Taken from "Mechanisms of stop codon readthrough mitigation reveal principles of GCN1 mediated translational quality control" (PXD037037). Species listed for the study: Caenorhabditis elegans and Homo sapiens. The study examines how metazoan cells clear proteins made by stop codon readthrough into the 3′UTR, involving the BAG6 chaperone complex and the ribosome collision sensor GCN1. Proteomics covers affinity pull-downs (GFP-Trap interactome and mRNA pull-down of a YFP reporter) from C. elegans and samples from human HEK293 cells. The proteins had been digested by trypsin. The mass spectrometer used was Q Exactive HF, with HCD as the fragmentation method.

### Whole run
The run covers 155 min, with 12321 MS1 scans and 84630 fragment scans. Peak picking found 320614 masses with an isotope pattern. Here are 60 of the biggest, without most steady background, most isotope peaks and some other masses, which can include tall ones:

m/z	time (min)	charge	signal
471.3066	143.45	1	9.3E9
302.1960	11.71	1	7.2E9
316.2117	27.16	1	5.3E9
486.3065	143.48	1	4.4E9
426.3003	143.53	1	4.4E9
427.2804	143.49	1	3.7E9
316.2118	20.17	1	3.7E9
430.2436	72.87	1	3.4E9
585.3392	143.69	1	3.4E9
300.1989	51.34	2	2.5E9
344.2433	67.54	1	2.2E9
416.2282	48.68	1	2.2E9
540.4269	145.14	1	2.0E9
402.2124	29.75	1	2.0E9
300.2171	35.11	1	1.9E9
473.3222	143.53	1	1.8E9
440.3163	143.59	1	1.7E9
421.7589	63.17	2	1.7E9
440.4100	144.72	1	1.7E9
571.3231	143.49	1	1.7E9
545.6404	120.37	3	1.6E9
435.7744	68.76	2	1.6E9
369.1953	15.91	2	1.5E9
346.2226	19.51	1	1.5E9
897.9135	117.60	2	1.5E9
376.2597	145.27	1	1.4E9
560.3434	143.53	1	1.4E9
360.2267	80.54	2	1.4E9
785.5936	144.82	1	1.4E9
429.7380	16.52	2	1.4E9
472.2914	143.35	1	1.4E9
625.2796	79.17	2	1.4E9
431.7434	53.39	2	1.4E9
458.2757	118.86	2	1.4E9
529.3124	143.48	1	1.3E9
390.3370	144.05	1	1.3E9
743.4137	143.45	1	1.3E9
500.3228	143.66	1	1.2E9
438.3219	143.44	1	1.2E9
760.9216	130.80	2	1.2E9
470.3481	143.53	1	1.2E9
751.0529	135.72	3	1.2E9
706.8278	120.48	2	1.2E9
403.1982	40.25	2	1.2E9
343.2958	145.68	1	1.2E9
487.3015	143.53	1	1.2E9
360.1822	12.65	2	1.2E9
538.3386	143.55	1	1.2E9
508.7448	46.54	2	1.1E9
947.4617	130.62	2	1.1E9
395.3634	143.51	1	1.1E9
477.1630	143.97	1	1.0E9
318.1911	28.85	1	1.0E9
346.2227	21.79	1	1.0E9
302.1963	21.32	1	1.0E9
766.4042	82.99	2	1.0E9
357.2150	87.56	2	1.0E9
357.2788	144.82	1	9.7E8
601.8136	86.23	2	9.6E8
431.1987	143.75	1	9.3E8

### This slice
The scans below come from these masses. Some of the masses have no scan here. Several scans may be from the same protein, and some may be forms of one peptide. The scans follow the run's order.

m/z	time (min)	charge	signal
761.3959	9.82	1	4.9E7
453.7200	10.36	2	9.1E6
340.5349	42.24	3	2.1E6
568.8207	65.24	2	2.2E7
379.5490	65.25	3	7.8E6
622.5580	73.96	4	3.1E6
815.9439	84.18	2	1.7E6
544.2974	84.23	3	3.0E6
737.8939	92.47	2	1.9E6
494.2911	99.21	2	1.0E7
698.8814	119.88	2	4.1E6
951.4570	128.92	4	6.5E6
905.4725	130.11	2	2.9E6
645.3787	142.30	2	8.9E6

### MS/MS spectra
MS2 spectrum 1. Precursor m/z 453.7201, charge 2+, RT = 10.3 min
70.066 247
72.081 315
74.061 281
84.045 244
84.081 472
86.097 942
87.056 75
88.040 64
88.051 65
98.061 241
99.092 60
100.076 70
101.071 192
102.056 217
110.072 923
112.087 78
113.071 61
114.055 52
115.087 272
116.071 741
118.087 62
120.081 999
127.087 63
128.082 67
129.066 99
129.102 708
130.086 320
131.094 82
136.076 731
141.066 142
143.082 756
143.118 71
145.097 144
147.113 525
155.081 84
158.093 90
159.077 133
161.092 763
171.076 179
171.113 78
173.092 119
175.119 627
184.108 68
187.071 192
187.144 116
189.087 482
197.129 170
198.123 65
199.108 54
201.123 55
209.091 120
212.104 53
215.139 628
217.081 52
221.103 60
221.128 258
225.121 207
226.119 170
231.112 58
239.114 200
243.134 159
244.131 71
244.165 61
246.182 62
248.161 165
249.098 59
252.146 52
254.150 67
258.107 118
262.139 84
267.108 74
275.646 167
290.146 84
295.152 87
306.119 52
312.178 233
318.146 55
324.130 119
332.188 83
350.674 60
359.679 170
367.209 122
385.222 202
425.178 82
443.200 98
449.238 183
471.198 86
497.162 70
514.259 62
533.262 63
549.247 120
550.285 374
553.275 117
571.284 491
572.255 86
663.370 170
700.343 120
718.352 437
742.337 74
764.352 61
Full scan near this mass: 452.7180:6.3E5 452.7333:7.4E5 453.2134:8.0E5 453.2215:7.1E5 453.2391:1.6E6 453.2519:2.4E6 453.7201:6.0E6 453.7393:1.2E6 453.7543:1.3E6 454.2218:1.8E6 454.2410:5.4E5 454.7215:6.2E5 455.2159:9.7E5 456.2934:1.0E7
Ion assignments:
74.061: imm. T
84.045: imm. E-H2O
84.081: imm. K-NH3
102.056: imm. E
110.072: imm. H
120.081: imm. F
129.102: y1-H2O
130.086: y1-NH3
147.113: y1
161.092: a2
171.076: b2-H2O
189.087: b2
248.161: y2
306.119: int. GEH-H2O
318.146: b3-H2O
324.130: int. GEH
350.674: y6-H2O++
359.679: y6++
367.209: y3-H2O
385.222: y3
425.178: int. GEHT
471.198: int. FGEH
514.259: y4
553.275: y5-H2O
571.284: y5
700.343: y6-H2O
718.352: y6
Likeliest peptide: STFGEHTK (confidence 99%)

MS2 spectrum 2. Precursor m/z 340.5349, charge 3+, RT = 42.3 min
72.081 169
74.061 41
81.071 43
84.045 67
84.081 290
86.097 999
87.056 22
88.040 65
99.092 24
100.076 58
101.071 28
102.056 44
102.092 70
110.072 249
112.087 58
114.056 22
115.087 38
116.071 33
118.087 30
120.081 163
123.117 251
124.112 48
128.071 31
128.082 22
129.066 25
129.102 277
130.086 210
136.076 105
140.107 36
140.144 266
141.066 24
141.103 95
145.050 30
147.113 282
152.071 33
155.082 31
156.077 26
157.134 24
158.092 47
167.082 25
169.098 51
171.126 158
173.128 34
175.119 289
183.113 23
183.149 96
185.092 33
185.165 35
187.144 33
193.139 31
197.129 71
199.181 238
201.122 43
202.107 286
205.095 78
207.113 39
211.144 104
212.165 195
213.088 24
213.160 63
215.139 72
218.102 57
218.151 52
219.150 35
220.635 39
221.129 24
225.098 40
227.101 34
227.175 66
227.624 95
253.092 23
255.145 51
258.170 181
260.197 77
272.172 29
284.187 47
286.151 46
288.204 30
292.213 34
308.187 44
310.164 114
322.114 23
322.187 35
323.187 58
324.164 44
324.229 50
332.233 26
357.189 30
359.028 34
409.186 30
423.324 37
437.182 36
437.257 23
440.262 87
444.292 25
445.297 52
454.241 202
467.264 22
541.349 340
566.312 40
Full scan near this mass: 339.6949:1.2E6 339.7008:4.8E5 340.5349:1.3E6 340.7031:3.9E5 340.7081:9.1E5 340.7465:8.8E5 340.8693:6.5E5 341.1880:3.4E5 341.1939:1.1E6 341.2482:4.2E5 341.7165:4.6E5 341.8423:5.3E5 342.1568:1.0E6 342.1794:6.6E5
Ion assignments:
74.061: y1++
84.081: imm. K-NH3
86.097: imm. L/I
88.040: imm. D
110.072: imm. H
129.102: y1-H2O
130.086: y1-NH3
147.113: y1
167.082: b2-H2O
185.092: b2
187.144: y3++
260.197: y2
292.213: y5++
324.164: b6++
324.229: int. PII
409.186: a4
437.182: b4
Likeliest peptide: PSDHPIIIK (confidence 30%) / something else (confidence 70%)

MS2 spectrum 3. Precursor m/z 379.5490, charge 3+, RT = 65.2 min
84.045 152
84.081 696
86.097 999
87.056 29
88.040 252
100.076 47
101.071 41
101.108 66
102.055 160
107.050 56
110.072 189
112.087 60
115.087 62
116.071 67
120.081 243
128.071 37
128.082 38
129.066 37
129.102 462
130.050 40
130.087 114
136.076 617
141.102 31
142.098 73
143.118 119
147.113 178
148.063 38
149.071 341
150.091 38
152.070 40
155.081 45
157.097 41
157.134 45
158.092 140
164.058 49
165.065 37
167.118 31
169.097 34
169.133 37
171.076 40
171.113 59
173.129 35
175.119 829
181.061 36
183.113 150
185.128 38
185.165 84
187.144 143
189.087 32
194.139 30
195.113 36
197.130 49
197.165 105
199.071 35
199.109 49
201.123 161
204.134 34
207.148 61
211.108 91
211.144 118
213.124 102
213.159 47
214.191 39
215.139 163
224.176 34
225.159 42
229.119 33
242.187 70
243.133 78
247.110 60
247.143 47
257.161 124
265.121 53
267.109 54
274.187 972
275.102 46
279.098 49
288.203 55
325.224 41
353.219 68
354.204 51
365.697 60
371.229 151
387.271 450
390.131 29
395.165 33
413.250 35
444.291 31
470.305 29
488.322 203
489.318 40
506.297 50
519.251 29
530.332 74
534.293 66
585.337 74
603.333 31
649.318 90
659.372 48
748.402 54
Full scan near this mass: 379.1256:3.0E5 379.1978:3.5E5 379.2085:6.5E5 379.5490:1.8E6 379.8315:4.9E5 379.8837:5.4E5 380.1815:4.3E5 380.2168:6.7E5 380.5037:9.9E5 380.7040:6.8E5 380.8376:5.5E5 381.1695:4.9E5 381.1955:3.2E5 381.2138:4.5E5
Ion assignments:
84.045: imm. E-H2O
84.081: imm. K-NH3
86.097: imm. L/I
88.040: imm. D
101.108: a1
102.055: imm. E
112.087: imm. R-NH3
136.076: imm. Y
158.092: y1-NH3
175.119: y1
185.165: int. LV-CO
187.144: int. TL-CO
194.139: y3++
197.130: int. TL-H2O
213.159: int. LV
214.191: a2
215.139: int. TL
224.176: b2-H2O
225.159: b2-NH3
242.187: b2
243.133: int. IE
257.161: y2-NH3
274.187: y2
279.098: int. YD
353.219: b3-H2O
354.204: b3-NH3
371.229: b3
387.271: y3
470.305: y4-H2O
488.322: y4
506.297: a4
534.293: b4
585.337: y5-H2O
649.318: b5
748.402: y6-H2O
Likeliest peptide: KIEYDTLVR (confidence 99%)

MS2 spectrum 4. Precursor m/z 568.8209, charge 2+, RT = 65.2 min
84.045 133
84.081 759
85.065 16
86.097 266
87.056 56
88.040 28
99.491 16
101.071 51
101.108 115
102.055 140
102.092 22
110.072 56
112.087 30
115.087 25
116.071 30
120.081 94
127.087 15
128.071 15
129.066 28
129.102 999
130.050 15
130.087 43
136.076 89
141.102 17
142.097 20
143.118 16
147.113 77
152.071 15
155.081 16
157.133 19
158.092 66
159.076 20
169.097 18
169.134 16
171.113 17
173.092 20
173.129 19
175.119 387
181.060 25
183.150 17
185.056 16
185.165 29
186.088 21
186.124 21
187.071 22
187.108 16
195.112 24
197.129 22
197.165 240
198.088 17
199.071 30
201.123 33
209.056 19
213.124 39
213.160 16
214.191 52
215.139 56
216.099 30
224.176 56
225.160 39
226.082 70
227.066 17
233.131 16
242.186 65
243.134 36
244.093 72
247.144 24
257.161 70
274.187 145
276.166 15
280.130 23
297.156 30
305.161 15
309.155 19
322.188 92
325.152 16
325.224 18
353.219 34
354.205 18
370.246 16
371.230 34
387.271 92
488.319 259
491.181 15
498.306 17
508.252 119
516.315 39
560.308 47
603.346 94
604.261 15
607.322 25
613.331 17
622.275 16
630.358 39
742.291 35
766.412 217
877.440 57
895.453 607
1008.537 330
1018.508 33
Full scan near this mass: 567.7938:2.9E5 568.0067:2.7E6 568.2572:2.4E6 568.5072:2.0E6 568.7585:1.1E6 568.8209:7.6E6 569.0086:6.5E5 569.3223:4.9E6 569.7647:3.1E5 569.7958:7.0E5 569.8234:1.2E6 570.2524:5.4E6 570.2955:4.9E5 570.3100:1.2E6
The same neutral mass as scan 3, in a different charge state and at about the same time. The peaks in common include that scan's b2, b3, y1, y2, y3 and y4.
Ion assignments:
84.045: imm. E-H2O
84.081: imm. K-NH3
86.097: imm. L/I
88.040: imm. D
101.108: a1
102.055: imm. E
112.087: imm. R-NH3
136.076: imm. Y
158.092: y1-NH3
175.119: y1
185.165: int. LV-CO
197.129: int. TL-H2O
213.160: int. LV
214.191: a2
215.139: int. TL
224.176: b2-H2O
225.160: b2-NH3
242.186: b2
243.134: int. IE
257.161: y2-NH3
274.187: y2
353.219: b3-H2O
354.205: b3-NH3
370.246: y3-NH3
371.230: b3
387.271: y3
488.319: y4
560.308: p-NH3++
603.346: y5
766.412: y6
877.440: y7-H2O
895.453: y7
1008.537: y8
Likeliest peptide: KIEYDTLVR (confidence 99%)

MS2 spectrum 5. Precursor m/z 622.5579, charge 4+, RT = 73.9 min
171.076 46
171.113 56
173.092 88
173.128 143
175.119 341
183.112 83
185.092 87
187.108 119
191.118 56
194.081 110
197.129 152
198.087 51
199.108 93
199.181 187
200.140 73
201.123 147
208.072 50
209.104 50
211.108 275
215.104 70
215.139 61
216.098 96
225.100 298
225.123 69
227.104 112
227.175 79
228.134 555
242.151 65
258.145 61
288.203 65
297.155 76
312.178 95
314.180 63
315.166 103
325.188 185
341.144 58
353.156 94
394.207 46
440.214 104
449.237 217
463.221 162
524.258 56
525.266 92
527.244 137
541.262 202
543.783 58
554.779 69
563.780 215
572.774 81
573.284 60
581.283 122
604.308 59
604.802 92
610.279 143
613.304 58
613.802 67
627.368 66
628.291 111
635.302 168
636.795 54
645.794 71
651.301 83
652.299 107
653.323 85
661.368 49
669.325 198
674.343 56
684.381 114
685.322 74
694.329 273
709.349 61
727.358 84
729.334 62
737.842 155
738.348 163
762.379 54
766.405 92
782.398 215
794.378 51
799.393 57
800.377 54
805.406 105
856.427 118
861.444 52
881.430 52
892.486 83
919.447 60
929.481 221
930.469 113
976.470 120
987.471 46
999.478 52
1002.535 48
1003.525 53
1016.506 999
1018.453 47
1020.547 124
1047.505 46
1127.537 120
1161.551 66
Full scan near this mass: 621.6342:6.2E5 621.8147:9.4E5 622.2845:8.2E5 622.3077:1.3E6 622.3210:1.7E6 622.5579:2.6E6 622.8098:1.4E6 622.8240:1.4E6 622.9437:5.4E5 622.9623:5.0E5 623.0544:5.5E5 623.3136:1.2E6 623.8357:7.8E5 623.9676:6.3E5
Ion assignments:
173.092: b2
175.119: y1
225.123: y3++
242.151: a3
297.155: int. VQS-H2O
312.178: y2
315.166: int. VQS
325.188: int. PVQ
341.144: int. PEN
449.237: y3
463.221: y13+++
524.258: y10++
527.244: int. PVQSD
581.283: y11++
628.291: int. PVQSDT
635.302: y5
636.795: y12-H2O++
645.794: y12++
685.322: y13-H2O++
694.329: y13++
729.334: y14-NH3++
737.842: y14++
738.348: y14++ 13C
794.378: y15++
800.377: b8
805.406: y7
881.430: b9-H2O
919.447: y8
976.470: y9
1047.505: y10
1161.551: y11
Likeliest peptide: TAPVQSDTVISPENAGNGLADHHR picked at isotope +1 (confidence 99%)

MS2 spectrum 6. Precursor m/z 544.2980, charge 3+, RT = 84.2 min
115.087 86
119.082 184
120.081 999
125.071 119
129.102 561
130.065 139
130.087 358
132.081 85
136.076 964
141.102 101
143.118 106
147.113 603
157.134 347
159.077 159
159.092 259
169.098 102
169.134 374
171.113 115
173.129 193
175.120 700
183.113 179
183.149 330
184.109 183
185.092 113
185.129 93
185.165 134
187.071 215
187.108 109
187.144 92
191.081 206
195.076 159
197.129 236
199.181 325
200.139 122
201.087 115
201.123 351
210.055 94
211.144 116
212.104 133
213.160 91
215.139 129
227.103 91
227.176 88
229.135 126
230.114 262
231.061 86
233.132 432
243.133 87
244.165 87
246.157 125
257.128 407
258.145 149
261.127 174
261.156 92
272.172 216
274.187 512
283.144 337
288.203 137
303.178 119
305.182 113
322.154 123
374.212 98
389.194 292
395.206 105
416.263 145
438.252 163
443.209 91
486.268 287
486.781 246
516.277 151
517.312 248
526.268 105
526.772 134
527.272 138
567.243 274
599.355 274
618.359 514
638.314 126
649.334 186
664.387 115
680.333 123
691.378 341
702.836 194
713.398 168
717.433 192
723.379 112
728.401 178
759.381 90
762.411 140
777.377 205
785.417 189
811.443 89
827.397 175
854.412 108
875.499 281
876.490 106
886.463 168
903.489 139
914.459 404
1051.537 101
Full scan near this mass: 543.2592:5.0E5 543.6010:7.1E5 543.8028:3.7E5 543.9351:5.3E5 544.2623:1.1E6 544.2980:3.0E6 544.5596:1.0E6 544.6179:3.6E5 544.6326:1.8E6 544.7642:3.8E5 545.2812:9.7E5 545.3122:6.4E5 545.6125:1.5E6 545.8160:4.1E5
Ion assignments:
175.120: y1
303.178: y2
416.263: y3
486.268: b4
517.312: y4
599.355: b5
618.359: y5
717.433: y6
728.401: b6
785.417: b7
886.463: y8-NH3
903.489: y8
914.459: b8
Likeliest peptide: RISELEGEVTTLQR (confidence 99%)

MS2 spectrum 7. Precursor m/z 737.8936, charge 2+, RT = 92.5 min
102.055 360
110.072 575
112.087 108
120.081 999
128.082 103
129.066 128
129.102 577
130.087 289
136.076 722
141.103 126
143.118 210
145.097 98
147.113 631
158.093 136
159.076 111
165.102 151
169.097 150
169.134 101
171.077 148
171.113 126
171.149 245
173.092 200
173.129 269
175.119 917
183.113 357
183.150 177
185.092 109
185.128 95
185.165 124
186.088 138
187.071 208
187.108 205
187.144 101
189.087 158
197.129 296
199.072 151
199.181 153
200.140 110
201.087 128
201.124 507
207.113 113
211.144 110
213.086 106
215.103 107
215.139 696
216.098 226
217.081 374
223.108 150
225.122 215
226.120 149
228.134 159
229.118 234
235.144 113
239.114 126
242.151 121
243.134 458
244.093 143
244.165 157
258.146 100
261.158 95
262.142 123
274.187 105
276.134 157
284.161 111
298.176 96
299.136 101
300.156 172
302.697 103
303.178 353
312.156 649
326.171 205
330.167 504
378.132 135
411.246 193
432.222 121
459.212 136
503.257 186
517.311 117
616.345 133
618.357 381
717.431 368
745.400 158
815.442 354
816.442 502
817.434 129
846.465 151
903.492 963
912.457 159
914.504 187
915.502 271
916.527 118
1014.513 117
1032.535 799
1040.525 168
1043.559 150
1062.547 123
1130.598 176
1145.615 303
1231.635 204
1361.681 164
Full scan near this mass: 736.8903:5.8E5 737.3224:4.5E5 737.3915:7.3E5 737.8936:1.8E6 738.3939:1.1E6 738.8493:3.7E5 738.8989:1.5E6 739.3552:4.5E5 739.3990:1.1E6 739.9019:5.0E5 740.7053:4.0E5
Relative to scan 6, the neutral mass is about 156.10 Da lighter. Shared peaks include that scan's y1, y2, y4, y5, y6 and y8. Moved by the same mass: that scan's b4 to 330.167 (b3 here).
Ion assignments:
102.055: imm. E
112.087: imm. R-NH3
158.093: y1-NH3
173.129: a2
175.119: y1
183.113: b2-H2O
201.124: b2
300.156: int. LEG
303.178: y2
312.156: b3-H2O
330.167: b3
459.212: int. SELE
517.311: y4
618.357: y5
717.431: y6
846.465: y7
903.492: y8
1014.513: y9-H2O
1032.535: y9
1145.615: y10
1361.681: y12
Likeliest peptide: ISELEGEVTTLQR (confidence 99%)

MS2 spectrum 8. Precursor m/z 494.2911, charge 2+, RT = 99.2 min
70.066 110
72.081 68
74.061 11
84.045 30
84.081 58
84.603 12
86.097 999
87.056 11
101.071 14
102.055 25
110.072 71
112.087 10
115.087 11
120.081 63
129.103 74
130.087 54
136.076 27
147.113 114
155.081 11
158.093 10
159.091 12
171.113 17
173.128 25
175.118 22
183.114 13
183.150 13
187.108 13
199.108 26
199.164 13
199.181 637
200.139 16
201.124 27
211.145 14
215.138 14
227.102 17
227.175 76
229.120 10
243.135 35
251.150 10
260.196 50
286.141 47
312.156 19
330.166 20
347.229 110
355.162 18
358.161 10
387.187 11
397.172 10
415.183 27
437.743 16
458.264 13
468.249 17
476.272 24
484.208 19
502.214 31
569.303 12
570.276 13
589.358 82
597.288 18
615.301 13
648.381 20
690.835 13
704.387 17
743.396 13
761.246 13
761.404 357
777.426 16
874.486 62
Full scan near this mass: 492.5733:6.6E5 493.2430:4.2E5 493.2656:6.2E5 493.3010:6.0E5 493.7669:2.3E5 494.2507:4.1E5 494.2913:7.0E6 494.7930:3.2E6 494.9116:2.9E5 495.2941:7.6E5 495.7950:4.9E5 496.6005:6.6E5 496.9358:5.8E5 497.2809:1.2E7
Ion assignments:
84.045: imm. E-H2O
84.081: imm. K-NH3
86.097: imm. L/I
102.055: imm. E
129.103: y1-H2O
130.087: y1-NH3
147.113: y1
171.113: int. IG
173.128: int. SL-CO
183.114: int. SL-H2O
199.181: a2
201.124: int. SL
215.138: int. LE-CO
227.175: b2
229.120: int. DL
243.135: int. LE
260.196: y2
286.141: int. IGD
312.156: int. LES-H2O
330.166: int. LES
347.229: y3
358.161: int. DLE
415.183: int. GDLE
437.743: y8++
458.264: y4-H2O
476.272: y4
589.358: y5
704.387: y6
743.396: y7-H2O
761.404: y7
874.486: y8
Likeliest peptide: LIGDLESLK (confidence 99%)

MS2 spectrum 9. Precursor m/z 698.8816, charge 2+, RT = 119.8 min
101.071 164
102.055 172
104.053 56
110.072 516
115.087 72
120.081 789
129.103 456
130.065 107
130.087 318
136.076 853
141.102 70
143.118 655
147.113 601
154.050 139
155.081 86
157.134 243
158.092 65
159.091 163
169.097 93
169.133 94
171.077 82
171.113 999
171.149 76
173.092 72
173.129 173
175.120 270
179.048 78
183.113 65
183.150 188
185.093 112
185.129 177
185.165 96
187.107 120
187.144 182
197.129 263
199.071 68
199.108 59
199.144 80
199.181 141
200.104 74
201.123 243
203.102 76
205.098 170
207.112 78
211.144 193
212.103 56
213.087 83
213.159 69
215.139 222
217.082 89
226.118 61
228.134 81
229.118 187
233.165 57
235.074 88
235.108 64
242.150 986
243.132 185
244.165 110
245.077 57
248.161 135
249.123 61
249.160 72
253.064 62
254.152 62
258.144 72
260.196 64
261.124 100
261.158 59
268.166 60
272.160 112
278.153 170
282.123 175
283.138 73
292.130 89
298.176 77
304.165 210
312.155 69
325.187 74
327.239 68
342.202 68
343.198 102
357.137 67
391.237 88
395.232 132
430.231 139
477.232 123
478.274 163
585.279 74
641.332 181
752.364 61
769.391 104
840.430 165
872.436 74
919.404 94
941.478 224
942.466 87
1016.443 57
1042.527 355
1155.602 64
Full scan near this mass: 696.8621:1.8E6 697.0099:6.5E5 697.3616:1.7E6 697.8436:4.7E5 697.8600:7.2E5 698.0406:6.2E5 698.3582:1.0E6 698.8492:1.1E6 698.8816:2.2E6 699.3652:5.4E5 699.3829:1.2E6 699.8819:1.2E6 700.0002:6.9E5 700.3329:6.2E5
Ion assignments:
101.071: imm. Q
104.053: imm. M
129.103: y1-H2O
130.087: y1-NH3
136.076: imm. Y
143.118: a2
147.113: y1
171.113: b2
242.150: b3
261.124: y2-NH3
278.153: y2
391.237: y3
478.274: y4
641.332: y5
752.364: y6-NH3
769.391: y6
840.430: y7
941.478: y8
1042.527: y9
1155.602: y10
Likeliest peptide: GLALTTAQYSLMK (confidence 99%)

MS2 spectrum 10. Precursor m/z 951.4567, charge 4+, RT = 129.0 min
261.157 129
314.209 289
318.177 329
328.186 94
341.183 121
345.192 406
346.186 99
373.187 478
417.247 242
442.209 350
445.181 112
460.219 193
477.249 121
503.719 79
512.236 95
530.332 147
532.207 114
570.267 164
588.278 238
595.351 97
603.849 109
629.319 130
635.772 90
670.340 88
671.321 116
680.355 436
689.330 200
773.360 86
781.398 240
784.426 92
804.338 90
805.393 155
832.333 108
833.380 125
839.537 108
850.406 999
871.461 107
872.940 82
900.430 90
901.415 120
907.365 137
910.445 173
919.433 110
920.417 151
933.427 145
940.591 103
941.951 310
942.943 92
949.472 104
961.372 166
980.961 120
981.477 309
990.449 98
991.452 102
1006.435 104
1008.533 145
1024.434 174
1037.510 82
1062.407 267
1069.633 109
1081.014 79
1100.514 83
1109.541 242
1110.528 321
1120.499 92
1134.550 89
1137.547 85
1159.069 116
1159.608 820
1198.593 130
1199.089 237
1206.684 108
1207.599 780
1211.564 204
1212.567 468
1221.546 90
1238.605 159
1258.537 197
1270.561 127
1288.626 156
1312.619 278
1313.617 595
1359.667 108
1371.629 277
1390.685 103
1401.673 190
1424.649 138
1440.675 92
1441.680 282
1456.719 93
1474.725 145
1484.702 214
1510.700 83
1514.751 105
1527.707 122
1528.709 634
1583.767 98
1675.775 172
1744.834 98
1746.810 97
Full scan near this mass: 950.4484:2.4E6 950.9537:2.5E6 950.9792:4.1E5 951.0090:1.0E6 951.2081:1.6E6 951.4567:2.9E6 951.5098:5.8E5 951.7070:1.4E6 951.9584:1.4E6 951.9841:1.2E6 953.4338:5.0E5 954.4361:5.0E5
Ion assignments:
784.426: y7
805.393: y22+++
871.461: y8
872.940: y15++
907.365: b8-H2O
980.961: y17++
1006.435: b9-H2O
1008.533: y9
1024.434: b9
1037.510: y18++
1081.014: y19++
1100.514: y20-H2O++
1109.541: y20++
1137.547: y10
1159.069: y21++
1198.593: y22-H2O++
1199.089: y22-NH3++
1207.599: y22++
1238.605: y11
1270.561: b11-H2O
1401.673: y12
1514.751: y13
1583.767: b14
1744.834: y15
Likeliest peptide: IQYC(+57.02)N(+0.98)GTSVYTVPVGSLTDTEIYTEHSHQTTVAK picked at isotope +2 (confidence 85%) / IQ(+0.98)YC(+57.02)NGTSVYTVPVGSLTDTEIYTEHSHQTTVAK picked at isotope +2 (confidence 5%)

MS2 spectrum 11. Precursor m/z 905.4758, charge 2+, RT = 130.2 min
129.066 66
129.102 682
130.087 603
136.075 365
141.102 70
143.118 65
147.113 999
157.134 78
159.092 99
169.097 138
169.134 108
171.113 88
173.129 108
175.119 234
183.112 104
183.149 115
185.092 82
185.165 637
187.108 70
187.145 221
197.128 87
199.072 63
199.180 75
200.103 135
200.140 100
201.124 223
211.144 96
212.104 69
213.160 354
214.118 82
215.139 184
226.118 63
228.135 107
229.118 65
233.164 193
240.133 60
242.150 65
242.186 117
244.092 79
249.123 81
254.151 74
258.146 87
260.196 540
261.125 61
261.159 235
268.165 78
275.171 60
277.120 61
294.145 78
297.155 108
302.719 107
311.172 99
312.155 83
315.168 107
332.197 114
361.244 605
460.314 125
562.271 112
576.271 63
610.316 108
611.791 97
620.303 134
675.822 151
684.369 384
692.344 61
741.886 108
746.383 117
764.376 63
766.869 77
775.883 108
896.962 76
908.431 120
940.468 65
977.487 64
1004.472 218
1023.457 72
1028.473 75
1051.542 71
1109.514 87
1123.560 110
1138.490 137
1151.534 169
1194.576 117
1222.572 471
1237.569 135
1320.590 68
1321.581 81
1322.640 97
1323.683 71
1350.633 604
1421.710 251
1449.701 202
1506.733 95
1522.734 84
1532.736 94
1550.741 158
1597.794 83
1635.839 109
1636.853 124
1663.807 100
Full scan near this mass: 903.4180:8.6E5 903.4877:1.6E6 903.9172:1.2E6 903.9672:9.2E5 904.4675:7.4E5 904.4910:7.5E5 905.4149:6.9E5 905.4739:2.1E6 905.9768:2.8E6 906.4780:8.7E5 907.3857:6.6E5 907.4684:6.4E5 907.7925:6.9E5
Ion assignments:
129.102: y1-H2O
130.087: y1-NH3
147.113: y1
173.129: int. VT-CO
183.112: int. VT-H2O
185.165: a2
187.145: int. TL-CO
197.128: int. TL-H2O
200.103: int. AQ
200.140: int. QV-CO
201.124: int. VT
213.160: b2
215.139: int. TL
228.135: int. QV
242.186: y2-H2O
249.123: int. EF-CO
260.196: y2
277.120: int. EF
361.244: y3
460.314: y4
576.271: b9++
611.791: b10++
675.822: b11++
684.369: y11++
741.886: y12++
746.383: b6
766.869: b13-H2O++
775.883: b13++
896.962: p-NH3++
1004.472: b8
1151.534: b9
1194.576: a10
1222.572: b10
1322.640: a11
1350.633: b11
1421.710: a12
1449.701: b12
1532.736: b13-H2O
1550.741: b13
1597.794: y13
Likeliest peptide: IVDDFREEFAQVTLK (confidence 99%)

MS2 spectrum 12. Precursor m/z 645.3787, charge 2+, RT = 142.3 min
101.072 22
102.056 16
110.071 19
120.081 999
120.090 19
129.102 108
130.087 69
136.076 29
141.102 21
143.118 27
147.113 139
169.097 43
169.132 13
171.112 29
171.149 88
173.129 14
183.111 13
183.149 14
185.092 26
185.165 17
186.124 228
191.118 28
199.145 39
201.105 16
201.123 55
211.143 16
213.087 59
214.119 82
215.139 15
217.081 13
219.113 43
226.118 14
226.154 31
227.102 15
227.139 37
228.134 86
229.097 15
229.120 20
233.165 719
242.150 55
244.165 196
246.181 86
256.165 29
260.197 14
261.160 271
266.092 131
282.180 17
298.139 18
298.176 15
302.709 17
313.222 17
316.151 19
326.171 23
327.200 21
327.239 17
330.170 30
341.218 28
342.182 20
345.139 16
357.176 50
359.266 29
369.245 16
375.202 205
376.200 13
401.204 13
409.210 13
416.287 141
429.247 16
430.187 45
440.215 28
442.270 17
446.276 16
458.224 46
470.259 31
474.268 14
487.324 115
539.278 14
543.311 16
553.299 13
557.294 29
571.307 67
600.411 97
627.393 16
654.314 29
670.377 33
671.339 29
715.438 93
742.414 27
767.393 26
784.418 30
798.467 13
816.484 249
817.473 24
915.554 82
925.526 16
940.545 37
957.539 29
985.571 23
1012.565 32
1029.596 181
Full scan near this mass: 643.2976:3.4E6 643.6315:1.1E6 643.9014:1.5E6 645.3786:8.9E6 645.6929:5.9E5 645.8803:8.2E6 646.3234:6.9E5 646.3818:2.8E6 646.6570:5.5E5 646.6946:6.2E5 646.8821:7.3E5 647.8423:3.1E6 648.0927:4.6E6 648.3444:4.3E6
Ion assignments:
120.081: imm. F
129.102: y1-H2O
130.087: y1-NH3
143.118: int. GL-CO
147.113: y1
171.112: int. GL
173.129: int. VT-CO
183.111: int. VT-H2O
186.124: int. NV-CO
201.123: int. VT
214.119: int. NV
217.081: int. TD
228.134: int. LN
229.120: int. DI
233.165: a2
242.150: int. IAG
246.181: y2
261.160: b2
298.139: int. VTD-H2O
316.151: int. VTD
327.200: int. LNV
341.218: int. AGLV
357.176: int. DIAG
359.266: y3
375.202: b3
401.204: int. TDIA
416.287: y4
446.276: a4
474.268: b4
487.324: y5
600.411: y6
715.438: y7
798.467: y8-H2O
816.484: y8
915.554: y9
1012.565: y10-NH3
1029.596: y10
Likeliest peptide: FLNVTDIAGLVK (confidence 99%)

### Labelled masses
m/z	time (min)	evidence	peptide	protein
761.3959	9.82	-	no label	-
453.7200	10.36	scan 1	STFGEHTK	unc-78
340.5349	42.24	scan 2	PSDHPIIIK (only a guess)	unc-78, if the peptide is right
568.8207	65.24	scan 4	KIEYDTLVR	ola-1
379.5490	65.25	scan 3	KIEYDTLVR	ola-1
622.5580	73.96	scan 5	TAPVQSDTVISPENAGNGLADHHR picked at isotope +1	kcc-1
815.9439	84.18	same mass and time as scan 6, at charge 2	RISELEGEVTTLQR	egl-4
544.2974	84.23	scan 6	RISELEGEVTTLQR	egl-4
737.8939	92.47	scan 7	ISELEGEVTTLQR	egl-4
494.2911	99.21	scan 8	LIGDLESLK	egl-4
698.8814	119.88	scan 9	GLALTTAQYSLMK	kcc-1
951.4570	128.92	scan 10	IQYC(+57.02)N(+0.98)GTSVYTVPVGSLTDTEIYTEHSHQTTVAK picked at isotope +2	unc-78
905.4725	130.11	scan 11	IVDDFREEFAQVTLK	egl-4
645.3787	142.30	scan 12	FLNVTDIAGLVK	ola-1

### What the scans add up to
- Scans 1 and 10: 2 peptides of Actin-interacting protein 1 (unc-78, Q11176). These scans cover residues 33-66 and 184-191 of its 611 residues. Scan 2 may belong here too.
- Scans 3, 4 and 12: 2 peptides of Obg-like ATPase 1 (ola-1, P91917). These scans cover residues 86-97 and 179-187 of its 395 residues.
- Scans 5 and 9: 2 peptides of K+/Cl-Cotransporter (kcc-1, S6FWN4). These scans cover residues 96-119 and 729-741 of its 1156 residues.
- Scans 6, 7, 8 and 11: 4 peptides of cGMP-dependent protein kinase egl-4 (egl-4, O76360). These scans cover residues 96-109, 423-431 and 453-467 of its 780 residues.